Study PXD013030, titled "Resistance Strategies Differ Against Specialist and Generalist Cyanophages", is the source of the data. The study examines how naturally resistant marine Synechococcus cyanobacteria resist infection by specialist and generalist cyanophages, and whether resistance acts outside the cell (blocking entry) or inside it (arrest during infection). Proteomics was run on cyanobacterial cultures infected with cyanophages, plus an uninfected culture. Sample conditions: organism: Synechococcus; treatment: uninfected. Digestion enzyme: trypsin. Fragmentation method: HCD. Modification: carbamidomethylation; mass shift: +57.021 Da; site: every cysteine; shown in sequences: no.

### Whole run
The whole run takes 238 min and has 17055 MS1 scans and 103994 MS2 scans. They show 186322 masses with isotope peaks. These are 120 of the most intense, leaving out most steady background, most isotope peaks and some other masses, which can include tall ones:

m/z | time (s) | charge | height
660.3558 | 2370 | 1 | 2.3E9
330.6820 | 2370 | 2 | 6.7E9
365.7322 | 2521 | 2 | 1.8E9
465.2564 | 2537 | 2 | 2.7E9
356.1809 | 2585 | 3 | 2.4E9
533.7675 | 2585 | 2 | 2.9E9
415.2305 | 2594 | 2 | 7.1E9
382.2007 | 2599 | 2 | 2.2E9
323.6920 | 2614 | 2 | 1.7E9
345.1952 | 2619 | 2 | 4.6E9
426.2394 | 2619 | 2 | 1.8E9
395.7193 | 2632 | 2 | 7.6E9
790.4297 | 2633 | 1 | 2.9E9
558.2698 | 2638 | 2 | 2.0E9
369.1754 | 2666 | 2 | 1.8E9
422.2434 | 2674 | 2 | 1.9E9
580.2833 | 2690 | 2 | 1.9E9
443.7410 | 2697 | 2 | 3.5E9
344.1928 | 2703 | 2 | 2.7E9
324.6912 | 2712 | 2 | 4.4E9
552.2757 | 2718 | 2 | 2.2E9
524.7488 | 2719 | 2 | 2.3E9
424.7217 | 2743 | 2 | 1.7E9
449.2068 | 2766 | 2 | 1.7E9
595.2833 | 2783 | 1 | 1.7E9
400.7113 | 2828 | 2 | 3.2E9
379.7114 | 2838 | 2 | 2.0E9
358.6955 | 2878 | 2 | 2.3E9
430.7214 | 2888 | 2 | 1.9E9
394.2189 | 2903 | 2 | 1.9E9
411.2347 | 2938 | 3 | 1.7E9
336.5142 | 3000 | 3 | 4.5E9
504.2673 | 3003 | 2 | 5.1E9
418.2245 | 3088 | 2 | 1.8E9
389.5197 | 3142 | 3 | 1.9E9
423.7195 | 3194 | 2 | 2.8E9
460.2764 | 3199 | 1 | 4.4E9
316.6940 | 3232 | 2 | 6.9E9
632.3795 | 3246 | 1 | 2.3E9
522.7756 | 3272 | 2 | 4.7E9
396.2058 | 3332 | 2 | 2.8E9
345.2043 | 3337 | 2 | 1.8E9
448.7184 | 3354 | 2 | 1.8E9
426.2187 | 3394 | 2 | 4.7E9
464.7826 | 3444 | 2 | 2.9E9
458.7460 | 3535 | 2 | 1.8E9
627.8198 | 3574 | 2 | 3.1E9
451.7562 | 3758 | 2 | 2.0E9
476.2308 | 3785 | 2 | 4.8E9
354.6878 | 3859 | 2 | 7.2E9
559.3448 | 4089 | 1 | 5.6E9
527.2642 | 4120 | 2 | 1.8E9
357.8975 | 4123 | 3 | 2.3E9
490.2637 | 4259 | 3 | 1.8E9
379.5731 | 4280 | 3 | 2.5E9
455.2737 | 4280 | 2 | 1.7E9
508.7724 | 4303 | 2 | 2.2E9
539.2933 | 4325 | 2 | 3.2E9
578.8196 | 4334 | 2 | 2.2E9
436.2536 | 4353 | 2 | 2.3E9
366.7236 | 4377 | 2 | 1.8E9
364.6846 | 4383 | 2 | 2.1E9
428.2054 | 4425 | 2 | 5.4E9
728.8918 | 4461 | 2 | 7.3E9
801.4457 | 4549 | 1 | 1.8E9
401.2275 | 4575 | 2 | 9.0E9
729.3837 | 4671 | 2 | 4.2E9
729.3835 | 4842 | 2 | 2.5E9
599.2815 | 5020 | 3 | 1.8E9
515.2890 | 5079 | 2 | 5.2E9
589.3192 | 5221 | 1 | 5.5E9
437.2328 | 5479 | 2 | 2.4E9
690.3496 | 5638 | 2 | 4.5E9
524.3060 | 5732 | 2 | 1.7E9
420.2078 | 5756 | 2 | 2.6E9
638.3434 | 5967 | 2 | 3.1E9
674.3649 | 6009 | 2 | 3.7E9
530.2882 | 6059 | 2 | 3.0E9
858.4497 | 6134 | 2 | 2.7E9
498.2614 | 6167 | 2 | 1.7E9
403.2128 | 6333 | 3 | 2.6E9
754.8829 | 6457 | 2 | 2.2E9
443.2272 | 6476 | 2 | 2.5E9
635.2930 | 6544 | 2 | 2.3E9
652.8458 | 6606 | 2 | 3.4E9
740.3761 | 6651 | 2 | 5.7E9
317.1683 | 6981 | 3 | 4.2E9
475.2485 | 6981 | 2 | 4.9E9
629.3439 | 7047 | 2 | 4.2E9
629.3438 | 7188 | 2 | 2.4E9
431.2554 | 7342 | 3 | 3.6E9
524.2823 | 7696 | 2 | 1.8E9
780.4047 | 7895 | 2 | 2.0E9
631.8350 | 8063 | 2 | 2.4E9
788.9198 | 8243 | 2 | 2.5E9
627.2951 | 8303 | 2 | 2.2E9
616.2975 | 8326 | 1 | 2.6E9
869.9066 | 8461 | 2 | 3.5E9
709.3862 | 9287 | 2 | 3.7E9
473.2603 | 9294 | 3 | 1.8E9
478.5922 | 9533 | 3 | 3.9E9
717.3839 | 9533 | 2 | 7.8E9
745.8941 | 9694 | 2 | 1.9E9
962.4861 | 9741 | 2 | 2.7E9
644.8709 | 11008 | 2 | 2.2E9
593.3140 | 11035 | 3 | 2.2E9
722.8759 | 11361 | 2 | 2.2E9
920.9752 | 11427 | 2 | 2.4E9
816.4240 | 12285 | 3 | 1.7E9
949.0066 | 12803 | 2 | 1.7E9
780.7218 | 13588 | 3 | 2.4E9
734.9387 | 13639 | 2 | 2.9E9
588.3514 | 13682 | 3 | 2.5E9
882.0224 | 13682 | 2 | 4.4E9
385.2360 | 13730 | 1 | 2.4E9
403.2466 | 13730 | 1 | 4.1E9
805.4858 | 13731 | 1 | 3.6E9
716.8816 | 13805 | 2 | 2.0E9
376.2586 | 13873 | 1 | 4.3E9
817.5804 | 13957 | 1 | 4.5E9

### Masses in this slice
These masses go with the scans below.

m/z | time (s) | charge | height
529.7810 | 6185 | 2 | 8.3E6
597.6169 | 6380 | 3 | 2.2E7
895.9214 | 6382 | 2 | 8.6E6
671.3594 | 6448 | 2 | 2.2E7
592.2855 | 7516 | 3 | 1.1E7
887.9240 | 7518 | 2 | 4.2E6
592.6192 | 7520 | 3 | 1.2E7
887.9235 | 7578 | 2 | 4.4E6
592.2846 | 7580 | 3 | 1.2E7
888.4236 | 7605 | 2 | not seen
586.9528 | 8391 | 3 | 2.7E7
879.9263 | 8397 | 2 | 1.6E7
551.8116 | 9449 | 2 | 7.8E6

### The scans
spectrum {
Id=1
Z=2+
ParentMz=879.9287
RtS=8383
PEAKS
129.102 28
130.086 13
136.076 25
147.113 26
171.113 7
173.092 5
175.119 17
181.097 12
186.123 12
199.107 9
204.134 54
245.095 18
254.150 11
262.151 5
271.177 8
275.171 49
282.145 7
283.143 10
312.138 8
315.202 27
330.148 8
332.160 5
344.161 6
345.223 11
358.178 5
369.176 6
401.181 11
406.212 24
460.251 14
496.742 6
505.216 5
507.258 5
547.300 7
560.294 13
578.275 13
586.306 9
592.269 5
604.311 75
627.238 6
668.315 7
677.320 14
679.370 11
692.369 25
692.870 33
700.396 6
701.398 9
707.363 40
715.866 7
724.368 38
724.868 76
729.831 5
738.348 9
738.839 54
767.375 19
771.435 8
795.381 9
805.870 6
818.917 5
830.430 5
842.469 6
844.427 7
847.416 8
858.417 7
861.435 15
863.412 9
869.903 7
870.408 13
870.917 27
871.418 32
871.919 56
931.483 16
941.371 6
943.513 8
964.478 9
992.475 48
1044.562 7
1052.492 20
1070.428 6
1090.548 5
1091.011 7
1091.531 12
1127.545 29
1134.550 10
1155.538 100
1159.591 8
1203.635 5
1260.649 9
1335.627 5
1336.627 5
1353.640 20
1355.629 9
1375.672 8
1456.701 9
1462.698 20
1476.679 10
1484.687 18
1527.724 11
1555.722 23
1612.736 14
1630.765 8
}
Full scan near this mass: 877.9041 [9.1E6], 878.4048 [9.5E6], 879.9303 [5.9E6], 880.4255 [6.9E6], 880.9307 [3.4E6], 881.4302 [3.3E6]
Proposed peptide: RFQQFPGMYPTMAGK
Certainty: high, 99%
Not ruled out: none in contention
Fragment matches: y1-18 (129.102) | y1-17 (130.086) | imm Y (136.076) | y1 (147.113) | internal PT-28 (171.113) | internal PT-18 (181.097) | y2-18 (186.123) | internal PT (199.107) | y2 (204.134) | y3 (275.171) | internal PTM-18 (312.138) | internal PTM (330.148) | y4 (406.212) | b8^2 (496.742) | y5 (507.258) | b4 (560.294) | b9^2 (578.275) | y6-18 (586.306) | y6 (604.311) | b11-18^2 (668.315) | b11^2 (677.320) | a5 (679.370) | b5 (707.363) | y7 (767.375) | b7 (861.435) | parent-18^2 (870.917) | parent-17^2 (871.418) | parent-17^2 M+1 (871.919) | a8 (964.478) | b8 (992.475) | y10 (1052.492) | a9 (1127.545) | b9 (1155.538) | b11-18 (1335.627) | b11-18 M+1 (1336.627) | b11 (1353.640) | b12 (1484.687) | a13 (1527.724) | b13 (1555.722) | b14 (1612.736)

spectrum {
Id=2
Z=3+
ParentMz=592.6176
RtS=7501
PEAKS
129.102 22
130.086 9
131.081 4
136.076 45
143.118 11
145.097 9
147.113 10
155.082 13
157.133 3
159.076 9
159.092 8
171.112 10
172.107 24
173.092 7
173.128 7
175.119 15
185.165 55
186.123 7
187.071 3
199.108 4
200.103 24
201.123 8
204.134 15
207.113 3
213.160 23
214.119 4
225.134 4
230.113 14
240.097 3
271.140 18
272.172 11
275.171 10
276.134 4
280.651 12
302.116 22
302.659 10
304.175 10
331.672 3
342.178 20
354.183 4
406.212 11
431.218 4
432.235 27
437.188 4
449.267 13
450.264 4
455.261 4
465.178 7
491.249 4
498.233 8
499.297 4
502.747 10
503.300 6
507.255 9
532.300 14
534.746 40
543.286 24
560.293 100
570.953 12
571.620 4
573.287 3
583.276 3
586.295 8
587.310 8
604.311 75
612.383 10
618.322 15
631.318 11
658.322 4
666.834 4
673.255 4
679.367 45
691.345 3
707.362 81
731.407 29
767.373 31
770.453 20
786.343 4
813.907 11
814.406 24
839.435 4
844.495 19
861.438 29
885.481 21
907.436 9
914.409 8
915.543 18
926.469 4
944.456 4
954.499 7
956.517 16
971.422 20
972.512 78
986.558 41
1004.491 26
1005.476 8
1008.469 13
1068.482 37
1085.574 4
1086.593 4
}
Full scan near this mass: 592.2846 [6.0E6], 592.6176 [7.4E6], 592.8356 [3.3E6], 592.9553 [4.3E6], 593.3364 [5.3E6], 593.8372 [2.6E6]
Proposed peptide: RFQQFPGM[Oxidation]YPTMAGK selected as M+1
Certainty: high, 99%
Not ruled out: none in contention
Fragment matches: y1-18 (129.102) | y1-17 (130.086) | imm Y (136.076) | y1 (147.113) | y2-18 (186.123) | y2 (204.134) | y3 (275.171) | b4^2 (280.651) | internal PGM[Oxidation] (302.116) | y6^2 (302.659) | b2 (304.175) | b5^2 (354.183) | y4 (406.212) | b7^2 (431.218) | b3 (432.235) | internal PGM[Oxidation]Y (465.178) | y10-64^2 (502.747) | y5 (507.255) | a4 (532.300) | y10^2 (534.746) | b4 (560.293) | parent-64^3 (570.953) | y6-18 (586.295) | y6 (604.311) | a5 (679.367) | b5 (707.362) | y7 (767.373) | b7 (861.438) | y9-64 (907.436) | y8 (914.409) | y9 (971.422) | y10-64 (1004.491) | b8 (1008.469) | y10 (1068.482)

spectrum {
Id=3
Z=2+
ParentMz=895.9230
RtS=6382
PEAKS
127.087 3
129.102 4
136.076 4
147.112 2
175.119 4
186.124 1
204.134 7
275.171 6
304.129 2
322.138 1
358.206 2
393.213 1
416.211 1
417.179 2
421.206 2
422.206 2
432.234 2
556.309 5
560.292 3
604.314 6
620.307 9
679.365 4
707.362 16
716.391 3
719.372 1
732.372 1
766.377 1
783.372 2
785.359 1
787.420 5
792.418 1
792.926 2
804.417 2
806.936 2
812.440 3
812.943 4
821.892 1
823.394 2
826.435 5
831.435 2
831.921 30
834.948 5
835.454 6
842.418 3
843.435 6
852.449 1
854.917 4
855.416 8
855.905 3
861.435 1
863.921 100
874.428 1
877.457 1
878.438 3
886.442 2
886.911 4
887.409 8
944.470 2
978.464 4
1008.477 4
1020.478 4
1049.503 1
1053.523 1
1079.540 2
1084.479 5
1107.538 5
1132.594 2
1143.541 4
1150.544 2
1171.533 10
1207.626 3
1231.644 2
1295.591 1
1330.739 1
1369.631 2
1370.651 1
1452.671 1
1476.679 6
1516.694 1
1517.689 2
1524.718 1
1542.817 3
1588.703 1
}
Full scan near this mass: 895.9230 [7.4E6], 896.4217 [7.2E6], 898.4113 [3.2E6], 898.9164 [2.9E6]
Against scan 1, this peptide measures about 31.99 Da heavier. The peaks in common include that scan's b4, b5, b7, y1, y2 and y3. Shifted by that mass: that scan's y10 to 1084.479.
Proposed peptide: RFQQFPGM[Oxidation]YPTM[Oxidation]AGK
Certainty: high, 99%
Not ruled out: none in contention
Fragment matches: y1-18 (129.102) | imm Y (136.076) | y1 (147.112) | y2-18 (186.124) | y2 (204.134) | y3 (275.171) | y4-64 (358.206) | internal PTM[Oxidation]A (417.179) | y4 (422.206) | b3 (432.234) | y6-64 (556.309) | b4 (560.292) | y6 (620.307) | a5 (679.365) | b5 (707.362) | y7-64 (719.372) | y7 (783.372) | b13-18^2 (785.359) | b6 (804.417) | b7-18 (843.435) | b7 (861.435) | parent-64^2 (863.921) | parent-18^2 (886.911) | parent-17^2 (887.409) | b8-64 (944.470) | b8 (1008.477) | y10-64 (1020.478) | y10 (1084.479) | b9-64 (1107.538) | a9 (1143.541) | b9 (1171.533) | b11 (1369.631) | b12-64 (1452.671)

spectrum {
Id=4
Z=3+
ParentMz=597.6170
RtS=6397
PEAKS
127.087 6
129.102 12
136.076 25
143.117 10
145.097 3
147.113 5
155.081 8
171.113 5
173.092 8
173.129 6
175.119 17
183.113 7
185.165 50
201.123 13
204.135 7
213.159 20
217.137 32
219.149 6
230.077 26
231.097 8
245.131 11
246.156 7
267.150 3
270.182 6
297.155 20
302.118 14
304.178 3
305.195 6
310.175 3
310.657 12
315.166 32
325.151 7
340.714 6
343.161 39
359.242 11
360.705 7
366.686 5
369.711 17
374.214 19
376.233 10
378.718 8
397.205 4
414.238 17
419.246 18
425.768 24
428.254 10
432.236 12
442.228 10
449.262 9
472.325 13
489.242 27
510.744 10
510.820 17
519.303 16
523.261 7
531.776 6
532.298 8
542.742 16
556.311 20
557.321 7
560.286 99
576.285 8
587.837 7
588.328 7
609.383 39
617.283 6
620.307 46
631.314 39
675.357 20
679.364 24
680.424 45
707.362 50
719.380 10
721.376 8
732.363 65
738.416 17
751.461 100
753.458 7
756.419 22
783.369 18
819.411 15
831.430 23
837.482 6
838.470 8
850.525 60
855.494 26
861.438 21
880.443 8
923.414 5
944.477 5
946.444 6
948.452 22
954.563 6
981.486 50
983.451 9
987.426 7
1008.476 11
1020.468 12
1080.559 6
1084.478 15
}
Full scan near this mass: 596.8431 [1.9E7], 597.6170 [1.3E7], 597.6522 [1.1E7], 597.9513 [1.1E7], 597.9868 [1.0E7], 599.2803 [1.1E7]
Same neutral mass as scan 3, at another charge and at about the same time. The peaks in common include that scan's b5, b7, b8, y1, y2, y6, y7 and y10.
Proposed peptide: RFQQFPGM[Oxidation]YPTM[Oxidation]AGK
Certainty: high, 99%
Not ruled out: none in contention
Fragment matches: y1-18 (129.102) | imm Y (136.076) | y1 (147.113) | y2 (204.135) | internal PGM[Oxidation] (302.118) | b2 (304.178) | y6^2 (310.657) | b3 (432.236) | y10-64^2 (510.744) | y5 (523.261) | a4 (532.298) | y10^2 (542.742) | y6-64 (556.311) | b4 (560.286) | parent-64^3 (576.285) | y6 (620.307) | a5 (679.364) | b5 (707.362) | y7 (783.369) | b7 (861.438) | b8-64 (944.477) | y9 (987.426) | b8 (1008.476) | y10 (1084.478)

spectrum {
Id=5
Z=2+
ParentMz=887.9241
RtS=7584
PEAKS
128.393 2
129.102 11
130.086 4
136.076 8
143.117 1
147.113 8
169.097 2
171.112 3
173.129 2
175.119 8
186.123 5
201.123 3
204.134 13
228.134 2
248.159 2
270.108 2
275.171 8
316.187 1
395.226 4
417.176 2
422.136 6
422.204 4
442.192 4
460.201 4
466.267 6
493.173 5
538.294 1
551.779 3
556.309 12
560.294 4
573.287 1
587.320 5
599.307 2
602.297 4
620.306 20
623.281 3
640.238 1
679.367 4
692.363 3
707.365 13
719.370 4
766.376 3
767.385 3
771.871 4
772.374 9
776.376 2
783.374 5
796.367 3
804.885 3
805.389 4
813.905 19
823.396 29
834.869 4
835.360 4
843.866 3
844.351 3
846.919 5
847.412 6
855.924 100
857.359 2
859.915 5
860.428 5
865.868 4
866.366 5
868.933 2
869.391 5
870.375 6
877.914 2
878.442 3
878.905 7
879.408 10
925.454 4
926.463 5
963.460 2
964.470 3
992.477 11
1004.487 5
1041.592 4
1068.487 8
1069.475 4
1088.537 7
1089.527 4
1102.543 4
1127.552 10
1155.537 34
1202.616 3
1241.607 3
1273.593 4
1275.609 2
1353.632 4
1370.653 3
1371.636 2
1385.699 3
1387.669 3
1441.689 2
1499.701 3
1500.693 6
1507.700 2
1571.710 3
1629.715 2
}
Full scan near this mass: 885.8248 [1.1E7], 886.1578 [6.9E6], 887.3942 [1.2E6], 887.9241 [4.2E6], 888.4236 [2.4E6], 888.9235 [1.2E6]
Compared with scan 4, the neutral mass is about 16.00 Da lighter. Recurring here: that scan's b4, b5, y1, y2, y6 and y7. Moved by the same mass: that scan's b8 to 992.477, y10 to 1068.487.
Proposed peptide: RFQQFPGMYPTM[Oxidation]AGK
Certainty: high, 99%
Not ruled out: none in contention
Fragment matches: y1-18 (129.102) | y1-17 (130.086) | imm Y (136.076) | y1 (147.113) | y2-18 (186.123) | y2 (204.134) | y3 (275.171) | y4 (422.204) | y6-64 (556.309) | b4 (560.294) | y6-18 (602.297) | y6 (620.306) | a5 (679.367) | b5 (707.365) | y7-64 (719.370) | y7 (783.374) | parent-64^2 (855.924) | parent-17^2 (879.408) | b8 (992.477) | y10-64 (1004.487) | y10 (1068.487) | a9 (1127.552) | b9 (1155.537) | b11 (1353.632) | b12 (1500.693) | b13 (1571.710)

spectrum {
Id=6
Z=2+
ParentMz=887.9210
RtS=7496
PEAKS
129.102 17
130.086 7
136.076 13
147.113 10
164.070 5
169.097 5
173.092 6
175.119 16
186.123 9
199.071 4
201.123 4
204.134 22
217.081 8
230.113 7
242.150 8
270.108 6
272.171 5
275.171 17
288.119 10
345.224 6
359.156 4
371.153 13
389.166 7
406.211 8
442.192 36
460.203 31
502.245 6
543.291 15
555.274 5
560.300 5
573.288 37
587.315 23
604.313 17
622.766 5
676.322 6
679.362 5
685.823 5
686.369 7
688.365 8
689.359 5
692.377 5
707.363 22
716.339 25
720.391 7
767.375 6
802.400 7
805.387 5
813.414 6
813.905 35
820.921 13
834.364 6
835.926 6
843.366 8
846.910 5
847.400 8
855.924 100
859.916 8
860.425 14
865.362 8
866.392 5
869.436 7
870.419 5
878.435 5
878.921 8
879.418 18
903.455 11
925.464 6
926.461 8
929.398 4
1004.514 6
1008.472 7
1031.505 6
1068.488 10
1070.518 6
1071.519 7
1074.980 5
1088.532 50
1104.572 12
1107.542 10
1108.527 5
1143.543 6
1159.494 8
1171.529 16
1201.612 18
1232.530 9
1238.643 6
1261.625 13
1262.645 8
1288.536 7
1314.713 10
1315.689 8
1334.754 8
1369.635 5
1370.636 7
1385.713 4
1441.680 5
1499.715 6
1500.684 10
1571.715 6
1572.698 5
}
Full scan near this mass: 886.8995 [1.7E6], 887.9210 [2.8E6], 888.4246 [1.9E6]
Same precursor as scan 5. A modification may sit on another residue here, which would move the fragments between the two sites. Recurring here: scan 5's b4, b5, b12, b13, y1, y2, y3 and y10.
Proposed peptide: RFQQFPGM[Oxidation]YPTMAGK
Certainty: high, 99%
Not ruled out: none in contention
Fragment matches: y1-18 (129.102) | y1-17 (130.086) | imm Y (136.076) | y1 (147.113) | y2-18 (186.123) | y2 (204.134) | y3 (275.171) | y4 (406.211) | b4 (560.300) | y6 (604.313) | b11-18^2 (676.322) | b5-18 (689.359) | b5 (707.363) | y7 (767.375) | parent-64^2 (855.924) | parent-18^2 (878.921) | parent-17^2 (879.418) | b8 (1008.472) | y10 (1068.488) | b9-64 (1107.542) | a9 (1143.543) | b9 (1171.529) | b11 (1369.635) | b11 M+1 (1370.636) | b12 (1500.684) | b13 (1571.715)

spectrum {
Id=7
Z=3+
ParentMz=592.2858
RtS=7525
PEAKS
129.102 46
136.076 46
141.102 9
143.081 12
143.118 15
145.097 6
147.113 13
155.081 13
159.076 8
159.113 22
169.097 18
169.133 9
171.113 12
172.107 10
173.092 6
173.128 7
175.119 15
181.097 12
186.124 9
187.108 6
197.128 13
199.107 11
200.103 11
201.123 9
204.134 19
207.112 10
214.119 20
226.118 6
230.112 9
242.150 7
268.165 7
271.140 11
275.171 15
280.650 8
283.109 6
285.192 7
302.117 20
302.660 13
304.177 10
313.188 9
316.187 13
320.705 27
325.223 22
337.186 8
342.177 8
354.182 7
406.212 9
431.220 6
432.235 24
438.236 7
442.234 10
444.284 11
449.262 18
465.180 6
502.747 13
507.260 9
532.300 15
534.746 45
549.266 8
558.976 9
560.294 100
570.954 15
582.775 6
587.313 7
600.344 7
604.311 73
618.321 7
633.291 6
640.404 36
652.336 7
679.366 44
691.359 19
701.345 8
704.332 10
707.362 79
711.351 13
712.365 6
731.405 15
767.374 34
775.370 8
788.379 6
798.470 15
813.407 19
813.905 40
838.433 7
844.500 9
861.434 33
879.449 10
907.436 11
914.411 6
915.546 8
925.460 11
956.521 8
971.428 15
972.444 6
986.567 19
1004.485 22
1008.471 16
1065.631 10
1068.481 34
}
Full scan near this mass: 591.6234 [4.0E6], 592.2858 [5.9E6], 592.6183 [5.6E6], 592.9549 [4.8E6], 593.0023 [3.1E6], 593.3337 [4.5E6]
Same neutral mass as scan 5, in a different charge state. A modification may sit on another residue here, which would move the fragments between the two sites. Shared peaks include scan 5's b4, b5, y1, y2, y3 and y10.
Proposed peptide: RFQQFPGM[Oxidation]YPTMAGK
Certainty: high, 99%
Not ruled out: none in contention
Fragment matches: y1-18 (129.102) | imm Y (136.076) | y1 (147.113) | y2-18 (186.124) | y2-17 (187.108) | y2 (204.134) | y3 (275.171) | b4^2 (280.650) | internal PGM[Oxidation] (302.117) | y6^2 (302.660) | b2 (304.177) | b5^2 (354.182) | y4 (406.212) | b7^2 (431.220) | b3 (432.235) | internal PGM[Oxidation]Y (465.180) | y10-64^2 (502.747) | y5 (507.260) | a4 (532.300) | y10^2 (534.746) | b4 (560.294) | parent-64^3 (570.954) | y6 (604.311) | a5 (679.366) | b5 (707.362) | y7 (767.374) | b7 (861.434) | y9-64 (907.436) | y8 (914.411) | y9 (971.428) | y10-64 (1004.485) | b8 (1008.471) | y10 (1068.481)

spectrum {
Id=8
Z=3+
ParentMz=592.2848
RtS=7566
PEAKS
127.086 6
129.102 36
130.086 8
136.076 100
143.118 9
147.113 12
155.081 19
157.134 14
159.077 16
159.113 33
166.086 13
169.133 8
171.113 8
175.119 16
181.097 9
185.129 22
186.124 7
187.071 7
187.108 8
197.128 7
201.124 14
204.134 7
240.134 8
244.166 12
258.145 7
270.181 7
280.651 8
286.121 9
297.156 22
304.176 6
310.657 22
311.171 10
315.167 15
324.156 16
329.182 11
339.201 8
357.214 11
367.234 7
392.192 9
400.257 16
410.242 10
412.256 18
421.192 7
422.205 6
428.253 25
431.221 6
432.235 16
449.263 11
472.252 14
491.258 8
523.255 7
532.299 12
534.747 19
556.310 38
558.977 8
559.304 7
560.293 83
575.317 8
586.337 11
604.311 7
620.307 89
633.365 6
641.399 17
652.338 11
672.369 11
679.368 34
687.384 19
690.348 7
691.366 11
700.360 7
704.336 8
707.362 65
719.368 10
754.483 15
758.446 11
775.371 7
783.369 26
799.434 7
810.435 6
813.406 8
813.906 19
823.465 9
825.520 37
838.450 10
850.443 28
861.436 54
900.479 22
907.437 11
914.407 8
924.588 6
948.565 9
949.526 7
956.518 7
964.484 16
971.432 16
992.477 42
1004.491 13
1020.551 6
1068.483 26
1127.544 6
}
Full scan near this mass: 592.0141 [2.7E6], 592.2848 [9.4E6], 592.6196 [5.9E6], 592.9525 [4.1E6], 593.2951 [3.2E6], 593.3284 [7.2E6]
The same neutral mass as scan 5, at another charge and at about the same time. Recurring here: scan 5's b5, b8, y1, y2, y4, y6, y7 and y10.
Proposed peptide: RFQQFPGMYPTM[Oxidation]AGK
Certainty: high, 99%
Not ruled out: none in contention
Fragment matches: internal PG-28 (127.086) | y1-18 (129.102) | y1-17 (130.086) | imm Y (136.076) | y1 (147.113) | internal PG (155.081) | y2-18 (186.124) | y2-17 (187.108) | y2 (204.134) | y3-17 (258.145) | b4^2 (280.651) | internal PGM (286.121) | b2 (304.176) | y6^2 (310.657) | y7^2 (392.192) | y4 (422.205) | b7^2 (431.221) | b3 (432.235) | y5 (523.255) | a4 (532.299) | y10^2 (534.747) | y6-64 (556.310) | b4 (560.293) | y6 (620.307) | a5 (679.368) | b5 (707.362) | y7-64 (719.368) | y7 (783.369) | b7 (861.436) | y9-64 (907.437) | y8 (914.407) | a8 (964.484) | y9 (971.432) | b8 (992.477) | y10-64 (1004.491) | y10 (1068.483)

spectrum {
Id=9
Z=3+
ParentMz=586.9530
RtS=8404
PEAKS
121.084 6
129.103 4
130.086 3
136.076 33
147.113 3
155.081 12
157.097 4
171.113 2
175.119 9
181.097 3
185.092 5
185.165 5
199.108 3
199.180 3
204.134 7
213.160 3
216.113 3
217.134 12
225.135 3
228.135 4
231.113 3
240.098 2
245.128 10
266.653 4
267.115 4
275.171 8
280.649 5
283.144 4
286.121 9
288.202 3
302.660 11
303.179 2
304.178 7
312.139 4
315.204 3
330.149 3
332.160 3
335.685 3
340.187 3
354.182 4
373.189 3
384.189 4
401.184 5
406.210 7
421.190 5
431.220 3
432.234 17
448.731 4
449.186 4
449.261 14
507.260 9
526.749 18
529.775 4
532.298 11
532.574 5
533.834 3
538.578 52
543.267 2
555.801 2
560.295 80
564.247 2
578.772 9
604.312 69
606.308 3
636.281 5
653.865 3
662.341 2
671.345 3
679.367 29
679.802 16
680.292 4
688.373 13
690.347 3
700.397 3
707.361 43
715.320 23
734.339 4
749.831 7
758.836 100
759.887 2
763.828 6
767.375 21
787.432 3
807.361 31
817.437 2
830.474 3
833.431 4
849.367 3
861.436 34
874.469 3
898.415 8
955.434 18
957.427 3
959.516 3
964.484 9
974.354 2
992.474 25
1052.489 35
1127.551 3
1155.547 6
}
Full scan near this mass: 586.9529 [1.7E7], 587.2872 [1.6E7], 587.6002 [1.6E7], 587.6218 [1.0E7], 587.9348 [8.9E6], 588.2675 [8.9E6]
Same neutral mass as scan 1, in a different charge state and at about the same time. Recurring here: scan 1's y1, y2, y3, y4, y5, y6, y7 and y10.
Proposed peptide: RFQQFPGMYPTMAGK
Certainty: high, 99%
Not ruled out: none in contention
Fragment matches: y1-18 (129.103) | y1-17 (130.086) | imm Y (136.076) | y1 (147.113) | internal PG (155.081) | internal PT-28 (171.113) | internal PT-18 (181.097) | internal PT (199.108) | y2 (204.134) | y5-18^2 (245.128) | y3 (275.171) | b4^2 (280.649) | internal PGM (286.121) | y6^2 (302.660) | b2 (304.178) | internal PTM-18 (312.139) | internal PTM (330.149) | b5^2 (354.182) | internal QFP (373.189) | y7^2 (384.189) | internal PTMA (401.184) | y4 (406.210) | b7^2 (431.220) | b3 (432.234) | internal PGMY (449.186) | y5 (507.260) | y10^2 (526.749) | a4 (532.298) | b4-17 (543.267) | b4 (560.295) | y6 (604.312) | a5 (679.367) | b5 (707.361) | y7 (767.375) | b7 (861.436) | y8 (898.415) | y9 (955.434) | a8 (964.484) | b8 (992.474) | y10 (1052.489) | a9 (1127.551) | b9 (1155.547)

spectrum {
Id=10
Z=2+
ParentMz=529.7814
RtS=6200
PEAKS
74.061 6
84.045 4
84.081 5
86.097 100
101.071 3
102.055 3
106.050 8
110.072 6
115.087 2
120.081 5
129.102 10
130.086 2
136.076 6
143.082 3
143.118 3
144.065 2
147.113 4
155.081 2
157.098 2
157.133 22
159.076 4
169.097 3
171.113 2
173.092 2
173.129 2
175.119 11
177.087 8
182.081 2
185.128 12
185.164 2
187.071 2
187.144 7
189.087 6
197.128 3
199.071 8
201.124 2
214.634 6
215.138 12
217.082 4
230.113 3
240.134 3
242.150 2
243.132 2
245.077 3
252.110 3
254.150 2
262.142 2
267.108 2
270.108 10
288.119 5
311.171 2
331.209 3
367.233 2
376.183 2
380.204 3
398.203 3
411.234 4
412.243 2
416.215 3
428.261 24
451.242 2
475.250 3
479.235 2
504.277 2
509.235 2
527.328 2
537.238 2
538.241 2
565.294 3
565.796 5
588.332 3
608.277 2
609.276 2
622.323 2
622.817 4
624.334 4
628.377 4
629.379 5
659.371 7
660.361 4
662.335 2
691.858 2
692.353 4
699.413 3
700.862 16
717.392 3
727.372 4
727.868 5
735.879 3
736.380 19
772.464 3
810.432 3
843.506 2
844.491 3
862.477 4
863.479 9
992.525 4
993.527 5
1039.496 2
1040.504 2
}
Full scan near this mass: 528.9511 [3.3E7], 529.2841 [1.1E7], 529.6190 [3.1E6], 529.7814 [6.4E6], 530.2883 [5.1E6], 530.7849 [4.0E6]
Proposed peptide: EIGLQTPAAAS selected as M+1
Certainty: low, 60%
Not ruled out: none in contention
Fragment matches: imm T (74.061) | imm E-18 (84.045) | imm L/I (86.097) | imm Q (101.071) | a1 (102.055) | y1 (106.050) | y2-18 (159.076) | y2 (177.087) | a2 (215.138) | y3-18 (230.113) | internal PAA (240.134) | b2 (243.132) | internal PAAA (311.171) | y5-18 (398.203) | y5 (416.215) | b6-18 (624.334) | b8 (810.432) | b9-18 (863.479)

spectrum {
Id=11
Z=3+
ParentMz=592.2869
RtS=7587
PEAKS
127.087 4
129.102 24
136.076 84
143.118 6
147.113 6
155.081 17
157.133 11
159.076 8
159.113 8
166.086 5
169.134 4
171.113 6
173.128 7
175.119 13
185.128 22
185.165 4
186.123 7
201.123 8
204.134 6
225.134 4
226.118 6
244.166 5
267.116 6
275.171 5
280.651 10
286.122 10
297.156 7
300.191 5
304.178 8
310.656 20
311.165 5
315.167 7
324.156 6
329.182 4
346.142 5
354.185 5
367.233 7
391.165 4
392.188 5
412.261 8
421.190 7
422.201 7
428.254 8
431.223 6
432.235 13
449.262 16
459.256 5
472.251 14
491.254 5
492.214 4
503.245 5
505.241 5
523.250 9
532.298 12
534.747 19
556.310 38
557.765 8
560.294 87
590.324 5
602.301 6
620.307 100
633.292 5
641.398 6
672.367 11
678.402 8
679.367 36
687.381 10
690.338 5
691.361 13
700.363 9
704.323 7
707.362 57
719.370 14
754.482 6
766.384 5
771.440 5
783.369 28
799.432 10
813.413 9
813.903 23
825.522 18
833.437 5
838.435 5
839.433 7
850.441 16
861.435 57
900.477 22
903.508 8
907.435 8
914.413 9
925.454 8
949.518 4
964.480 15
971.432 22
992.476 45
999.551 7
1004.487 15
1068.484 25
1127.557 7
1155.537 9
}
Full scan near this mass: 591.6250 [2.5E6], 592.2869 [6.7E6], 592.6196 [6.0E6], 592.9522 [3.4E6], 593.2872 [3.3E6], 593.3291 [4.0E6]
The same precursor as scan 7. A modification may sit on another residue here, which would move the fragments between the two sites. Recurring here: scan 7's b7^2, y1, y2, y3, y8, y9, y10 and y10^2.
Proposed peptide: RFQQFPGMYPTM[Oxidation]AGK
Certainty: high, 99%
Not ruled out: none in contention
Fragment matches: internal PG-28 (127.087) | y1-18 (129.102) | imm Y (136.076) | y1 (147.113) | internal PG (155.081) | y2-18 (186.123) | y2 (204.134) | y3 (275.171) | b4^2 (280.651) | internal PGM (286.122) | b2 (304.178) | y6^2 (310.656) | internal PTM[Oxidation] (346.142) | b5^2 (354.185) | y7^2 (392.188) | b7^2 (431.223) | b3 (432.235) | y5-64 (459.256) | y5-18 (505.241) | y5 (523.250) | a4 (532.298) | y10^2 (534.747) | y6-64 (556.310) | b4 (560.294) | y6-18 (602.301) | y6 (620.307) | a5 (679.367) | b5-17 (690.338) | b5 (707.362) | y7-64 (719.370) | y7 (783.369) | a7 (833.437) | b7 (861.435) | y9-64 (907.435) | y8 (914.413) | a8 (964.480) | y9 (971.432) | b8 (992.476) | y10-64 (1004.487) | y10 (1068.484) | b9 (1155.537)

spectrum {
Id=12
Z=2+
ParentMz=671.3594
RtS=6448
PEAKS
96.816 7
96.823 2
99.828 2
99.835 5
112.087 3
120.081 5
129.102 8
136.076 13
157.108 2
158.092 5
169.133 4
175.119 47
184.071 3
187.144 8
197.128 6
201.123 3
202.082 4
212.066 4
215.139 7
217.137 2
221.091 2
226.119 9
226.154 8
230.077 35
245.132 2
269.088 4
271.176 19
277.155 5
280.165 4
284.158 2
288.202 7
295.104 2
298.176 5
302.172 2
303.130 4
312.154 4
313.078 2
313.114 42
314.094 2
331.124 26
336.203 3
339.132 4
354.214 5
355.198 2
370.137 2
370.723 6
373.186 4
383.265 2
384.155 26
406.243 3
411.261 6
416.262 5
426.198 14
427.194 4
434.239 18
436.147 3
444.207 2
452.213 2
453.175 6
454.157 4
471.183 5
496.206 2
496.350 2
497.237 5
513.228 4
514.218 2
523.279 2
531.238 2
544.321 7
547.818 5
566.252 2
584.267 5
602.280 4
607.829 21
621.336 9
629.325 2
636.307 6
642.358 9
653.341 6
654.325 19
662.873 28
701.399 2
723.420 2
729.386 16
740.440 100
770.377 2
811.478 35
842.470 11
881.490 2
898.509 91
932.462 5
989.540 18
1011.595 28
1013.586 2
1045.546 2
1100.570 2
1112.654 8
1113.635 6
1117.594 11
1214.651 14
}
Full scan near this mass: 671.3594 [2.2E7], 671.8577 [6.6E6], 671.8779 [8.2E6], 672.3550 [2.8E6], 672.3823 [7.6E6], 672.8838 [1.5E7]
Proposed peptide: NDTLSAPVQQLR
Certainty: high, 99%
Not ruled out: none in contention
Fragment matches: imm R-17 (112.087) | y1-18 (157.108) | y1-17 (158.092) | internal PV-28 (169.133) | y1 (175.119) | internal TL-28 (187.144) | internal PV (197.128) | internal LS (201.123) | a2 (202.082) | b2-18 (212.066) | internal TL (215.139) | b2 (230.077) | y2-17 (271.176) | internal TLS-18 (284.158) | y2 (288.202) | internal TLS (302.172) | a3 (303.130) | b3-18 (313.114) | b3-17 (314.094) | b3 (331.124) | internal SAPV (355.198) | y6^2 (370.723) | y7^2 (406.243) | y3 (416.262) | b4-18 (426.198) | b4 (444.207) | b5-18 (513.228) | b5-17 (514.218) | b5 (531.238) | y4 (544.321) | y10-18^2 (547.818) | b6-18 (584.267) | b6 (602.280) | y6-17 (723.420) | y6 (740.440) | y7 (811.478) | y8-17 (881.490) | y8 (898.509) | y9 (1011.595)
Looks chimeric with: KPQFLSPEQIR, 2+, precursor 671.88. Ions: b2 (226.154) | b3 (354.214) | y5 (642.358) | b6 (701.399) | y6 (729.386) | y7 (842.470) | y8 (989.540) | y9 (1117.594) | y10 (1214.651)

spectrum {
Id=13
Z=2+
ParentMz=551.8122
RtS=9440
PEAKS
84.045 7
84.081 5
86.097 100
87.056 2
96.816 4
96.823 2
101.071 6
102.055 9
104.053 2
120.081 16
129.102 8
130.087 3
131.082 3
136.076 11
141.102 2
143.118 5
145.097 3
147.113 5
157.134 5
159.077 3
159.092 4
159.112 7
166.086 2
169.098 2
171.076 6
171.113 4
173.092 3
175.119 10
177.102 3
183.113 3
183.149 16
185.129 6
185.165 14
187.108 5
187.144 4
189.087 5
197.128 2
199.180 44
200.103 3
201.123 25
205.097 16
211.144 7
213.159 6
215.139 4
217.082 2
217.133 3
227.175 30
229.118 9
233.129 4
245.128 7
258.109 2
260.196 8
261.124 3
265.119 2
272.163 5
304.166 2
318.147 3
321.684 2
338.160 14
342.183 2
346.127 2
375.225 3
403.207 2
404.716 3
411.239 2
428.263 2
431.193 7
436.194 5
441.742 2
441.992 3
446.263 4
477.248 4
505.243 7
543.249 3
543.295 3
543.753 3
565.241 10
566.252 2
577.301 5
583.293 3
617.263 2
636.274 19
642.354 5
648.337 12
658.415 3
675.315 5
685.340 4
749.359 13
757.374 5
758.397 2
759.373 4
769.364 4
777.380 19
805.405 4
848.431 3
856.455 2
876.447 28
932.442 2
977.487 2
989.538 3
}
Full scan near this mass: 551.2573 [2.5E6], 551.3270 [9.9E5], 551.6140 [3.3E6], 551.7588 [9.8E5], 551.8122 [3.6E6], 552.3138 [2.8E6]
Proposed peptide: LLVEAMADLK
Certainty: high, 99%
Not ruled out: none in contention
Fragment matches: imm E-18 (84.045) | imm K-17 (84.081) | imm L/I (86.097) | imm E (102.055) | imm M (104.053) | y1-18 (129.102) | y1-17 (130.087) | y1 (147.113) | a2 (199.180) | b2 (227.175) | y2 (260.196) | y3 (375.225) | internal VEAM (431.193) | y4 (446.263) | parent-17^2 (543.295) | y5 (577.301) | y6 (648.337) | y7-18 (759.373) | y7 (777.380) | y8 (876.447) | y9 (989.538)
Looks chimeric with: IVYTAQEVLAETCR, 3+, precursor 551.61. Ions: y1 (175.119) | b2 (213.159) | y3 (436.194) | y4 (565.241) | y5 (636.274) | y6 (749.359) | b7 (805.405) | y7 (848.431)

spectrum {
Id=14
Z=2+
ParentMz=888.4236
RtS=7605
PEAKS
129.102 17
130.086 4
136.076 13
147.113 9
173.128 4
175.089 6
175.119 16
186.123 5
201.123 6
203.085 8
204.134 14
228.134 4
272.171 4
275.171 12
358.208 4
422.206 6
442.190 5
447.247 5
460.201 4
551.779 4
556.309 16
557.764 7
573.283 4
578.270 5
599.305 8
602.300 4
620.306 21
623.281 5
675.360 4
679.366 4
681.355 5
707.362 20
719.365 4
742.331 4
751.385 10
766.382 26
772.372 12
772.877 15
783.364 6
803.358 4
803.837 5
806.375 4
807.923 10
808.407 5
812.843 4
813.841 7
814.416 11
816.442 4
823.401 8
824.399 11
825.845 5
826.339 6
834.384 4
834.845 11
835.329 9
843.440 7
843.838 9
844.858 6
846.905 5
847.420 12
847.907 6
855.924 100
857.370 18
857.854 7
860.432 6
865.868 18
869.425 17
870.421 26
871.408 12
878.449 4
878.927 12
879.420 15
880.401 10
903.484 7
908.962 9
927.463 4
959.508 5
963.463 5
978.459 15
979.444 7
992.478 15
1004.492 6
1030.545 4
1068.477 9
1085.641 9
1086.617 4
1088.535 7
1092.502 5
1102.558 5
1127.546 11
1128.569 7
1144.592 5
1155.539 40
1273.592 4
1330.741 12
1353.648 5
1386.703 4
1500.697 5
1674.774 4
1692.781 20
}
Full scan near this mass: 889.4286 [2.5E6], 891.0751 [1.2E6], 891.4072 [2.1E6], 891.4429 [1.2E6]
Proposed peptide: RFQQFPGMYPTM[Oxidation]AGK selected as M+1
Certainty: high, 99%
Not ruled out: none in contention
Fragment matches: y1-18 (129.102) | y1-17 (130.086) | imm Y (136.076) | y1 (147.113) | y2-18 (186.123) | y2 (204.134) | y3 (275.171) | y4-64 (358.208) | y4 (422.206) | y6-64 (556.309) | b9^2 (578.270) | y6-18 (602.300) | y6 (620.306) | a5 (679.366) | b5 (707.362) | b12-17^2 (742.331) | y7 (783.364) | parent-64^2 (855.924) | b8 (992.478) | y10 (1068.477) | a9 (1127.546) | b9 (1155.539) | b11 (1353.648)

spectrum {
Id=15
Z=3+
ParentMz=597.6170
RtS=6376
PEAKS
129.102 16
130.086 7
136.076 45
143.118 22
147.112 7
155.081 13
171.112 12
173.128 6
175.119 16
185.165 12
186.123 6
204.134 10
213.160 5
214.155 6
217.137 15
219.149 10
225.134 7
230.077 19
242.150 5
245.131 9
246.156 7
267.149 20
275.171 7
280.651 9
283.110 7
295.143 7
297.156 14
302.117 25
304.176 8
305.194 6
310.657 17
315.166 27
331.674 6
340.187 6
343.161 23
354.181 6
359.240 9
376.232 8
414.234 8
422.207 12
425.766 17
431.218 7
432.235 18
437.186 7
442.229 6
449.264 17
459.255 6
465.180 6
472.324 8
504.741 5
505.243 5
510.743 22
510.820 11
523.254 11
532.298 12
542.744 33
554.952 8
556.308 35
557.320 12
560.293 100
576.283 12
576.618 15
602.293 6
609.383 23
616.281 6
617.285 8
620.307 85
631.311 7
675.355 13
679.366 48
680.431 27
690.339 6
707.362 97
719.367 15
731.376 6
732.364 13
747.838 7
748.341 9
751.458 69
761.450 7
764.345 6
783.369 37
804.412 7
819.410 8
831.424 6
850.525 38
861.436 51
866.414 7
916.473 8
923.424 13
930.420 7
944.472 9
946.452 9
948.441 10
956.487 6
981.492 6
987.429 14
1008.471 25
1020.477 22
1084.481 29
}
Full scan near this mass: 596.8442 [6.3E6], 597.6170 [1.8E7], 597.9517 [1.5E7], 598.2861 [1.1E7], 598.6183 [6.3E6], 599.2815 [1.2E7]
Same precursor as scan 4 and at about the same time. Shared peaks include scan 4's y2, y5, y6, y6^2, y7, y9, y10 and y10^2.
Proposed peptide: RFQQFPGM[Oxidation]YPTM[Oxidation]AGK
Certainty: high, 99%
Not ruled out: none in contention
Fragment matches: y1-18 (129.102) | y1-17 (130.086) | imm Y (136.076) | y1 (147.112) | internal PG (155.081) | y2-18 (186.123) | y2 (204.134) | y3 (275.171) | b4^2 (280.651) | internal PGM[Oxidation] (302.117) | b2 (304.176) | y6^2 (310.657) | b5^2 (354.181) | y4 (422.207) | b7^2 (431.218) | b3 (432.235) | y5-64 (459.255) | internal PGM[Oxidation]Y (465.180) | b8^2 (504.741) | y5-18 (505.243) | y10-64^2 (510.743) | y5 (523.254) | a4 (532.298) | y10^2 (542.744) | y6-64 (556.308) | b4 (560.293) | parent-64^3 (576.283) | parent-64^3 M+1 (576.618) | y6-18 (602.293) | y11^2 (616.281) | y6 (620.307) | a5 (679.366) | b5-17 (690.339) | b5 (707.362) | y7-64 (719.367) | y7 (783.369) | b6 (804.412) | b7 (861.436) | y9-64 (923.424) | b8-64 (944.472) | y9 (987.429) | b8 (1008.471) | y10-64 (1020.477) | y10 (1084.481)

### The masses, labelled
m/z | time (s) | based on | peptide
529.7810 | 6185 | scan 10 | EIGLQTPAAAS selected as M+1 (uncertain)
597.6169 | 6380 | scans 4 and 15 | RFQQFPGM[Oxidation]YPTM[Oxidation]AGK
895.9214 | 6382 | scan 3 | RFQQFPGM[Oxidation]YPTM[Oxidation]AGK
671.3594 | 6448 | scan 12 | NDTLSAPVQQLR
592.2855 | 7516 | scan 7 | RFQQFPGM[Oxidation]YPTMAGK
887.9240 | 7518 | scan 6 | RFQQFPGM[Oxidation]YPTMAGK
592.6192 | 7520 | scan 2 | RFQQFPGM[Oxidation]YPTMAGK selected as M+1
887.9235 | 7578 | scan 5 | RFQQFPGMYPTM[Oxidation]AGK
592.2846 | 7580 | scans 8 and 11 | RFQQFPGMYPTM[Oxidation]AGK
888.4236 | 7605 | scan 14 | RFQQFPGMYPTM[Oxidation]AGK selected as M+1
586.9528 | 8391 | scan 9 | RFQQFPGMYPTMAGK
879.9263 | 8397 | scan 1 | RFQQFPGMYPTMAGK
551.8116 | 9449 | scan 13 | LLVEAMADLK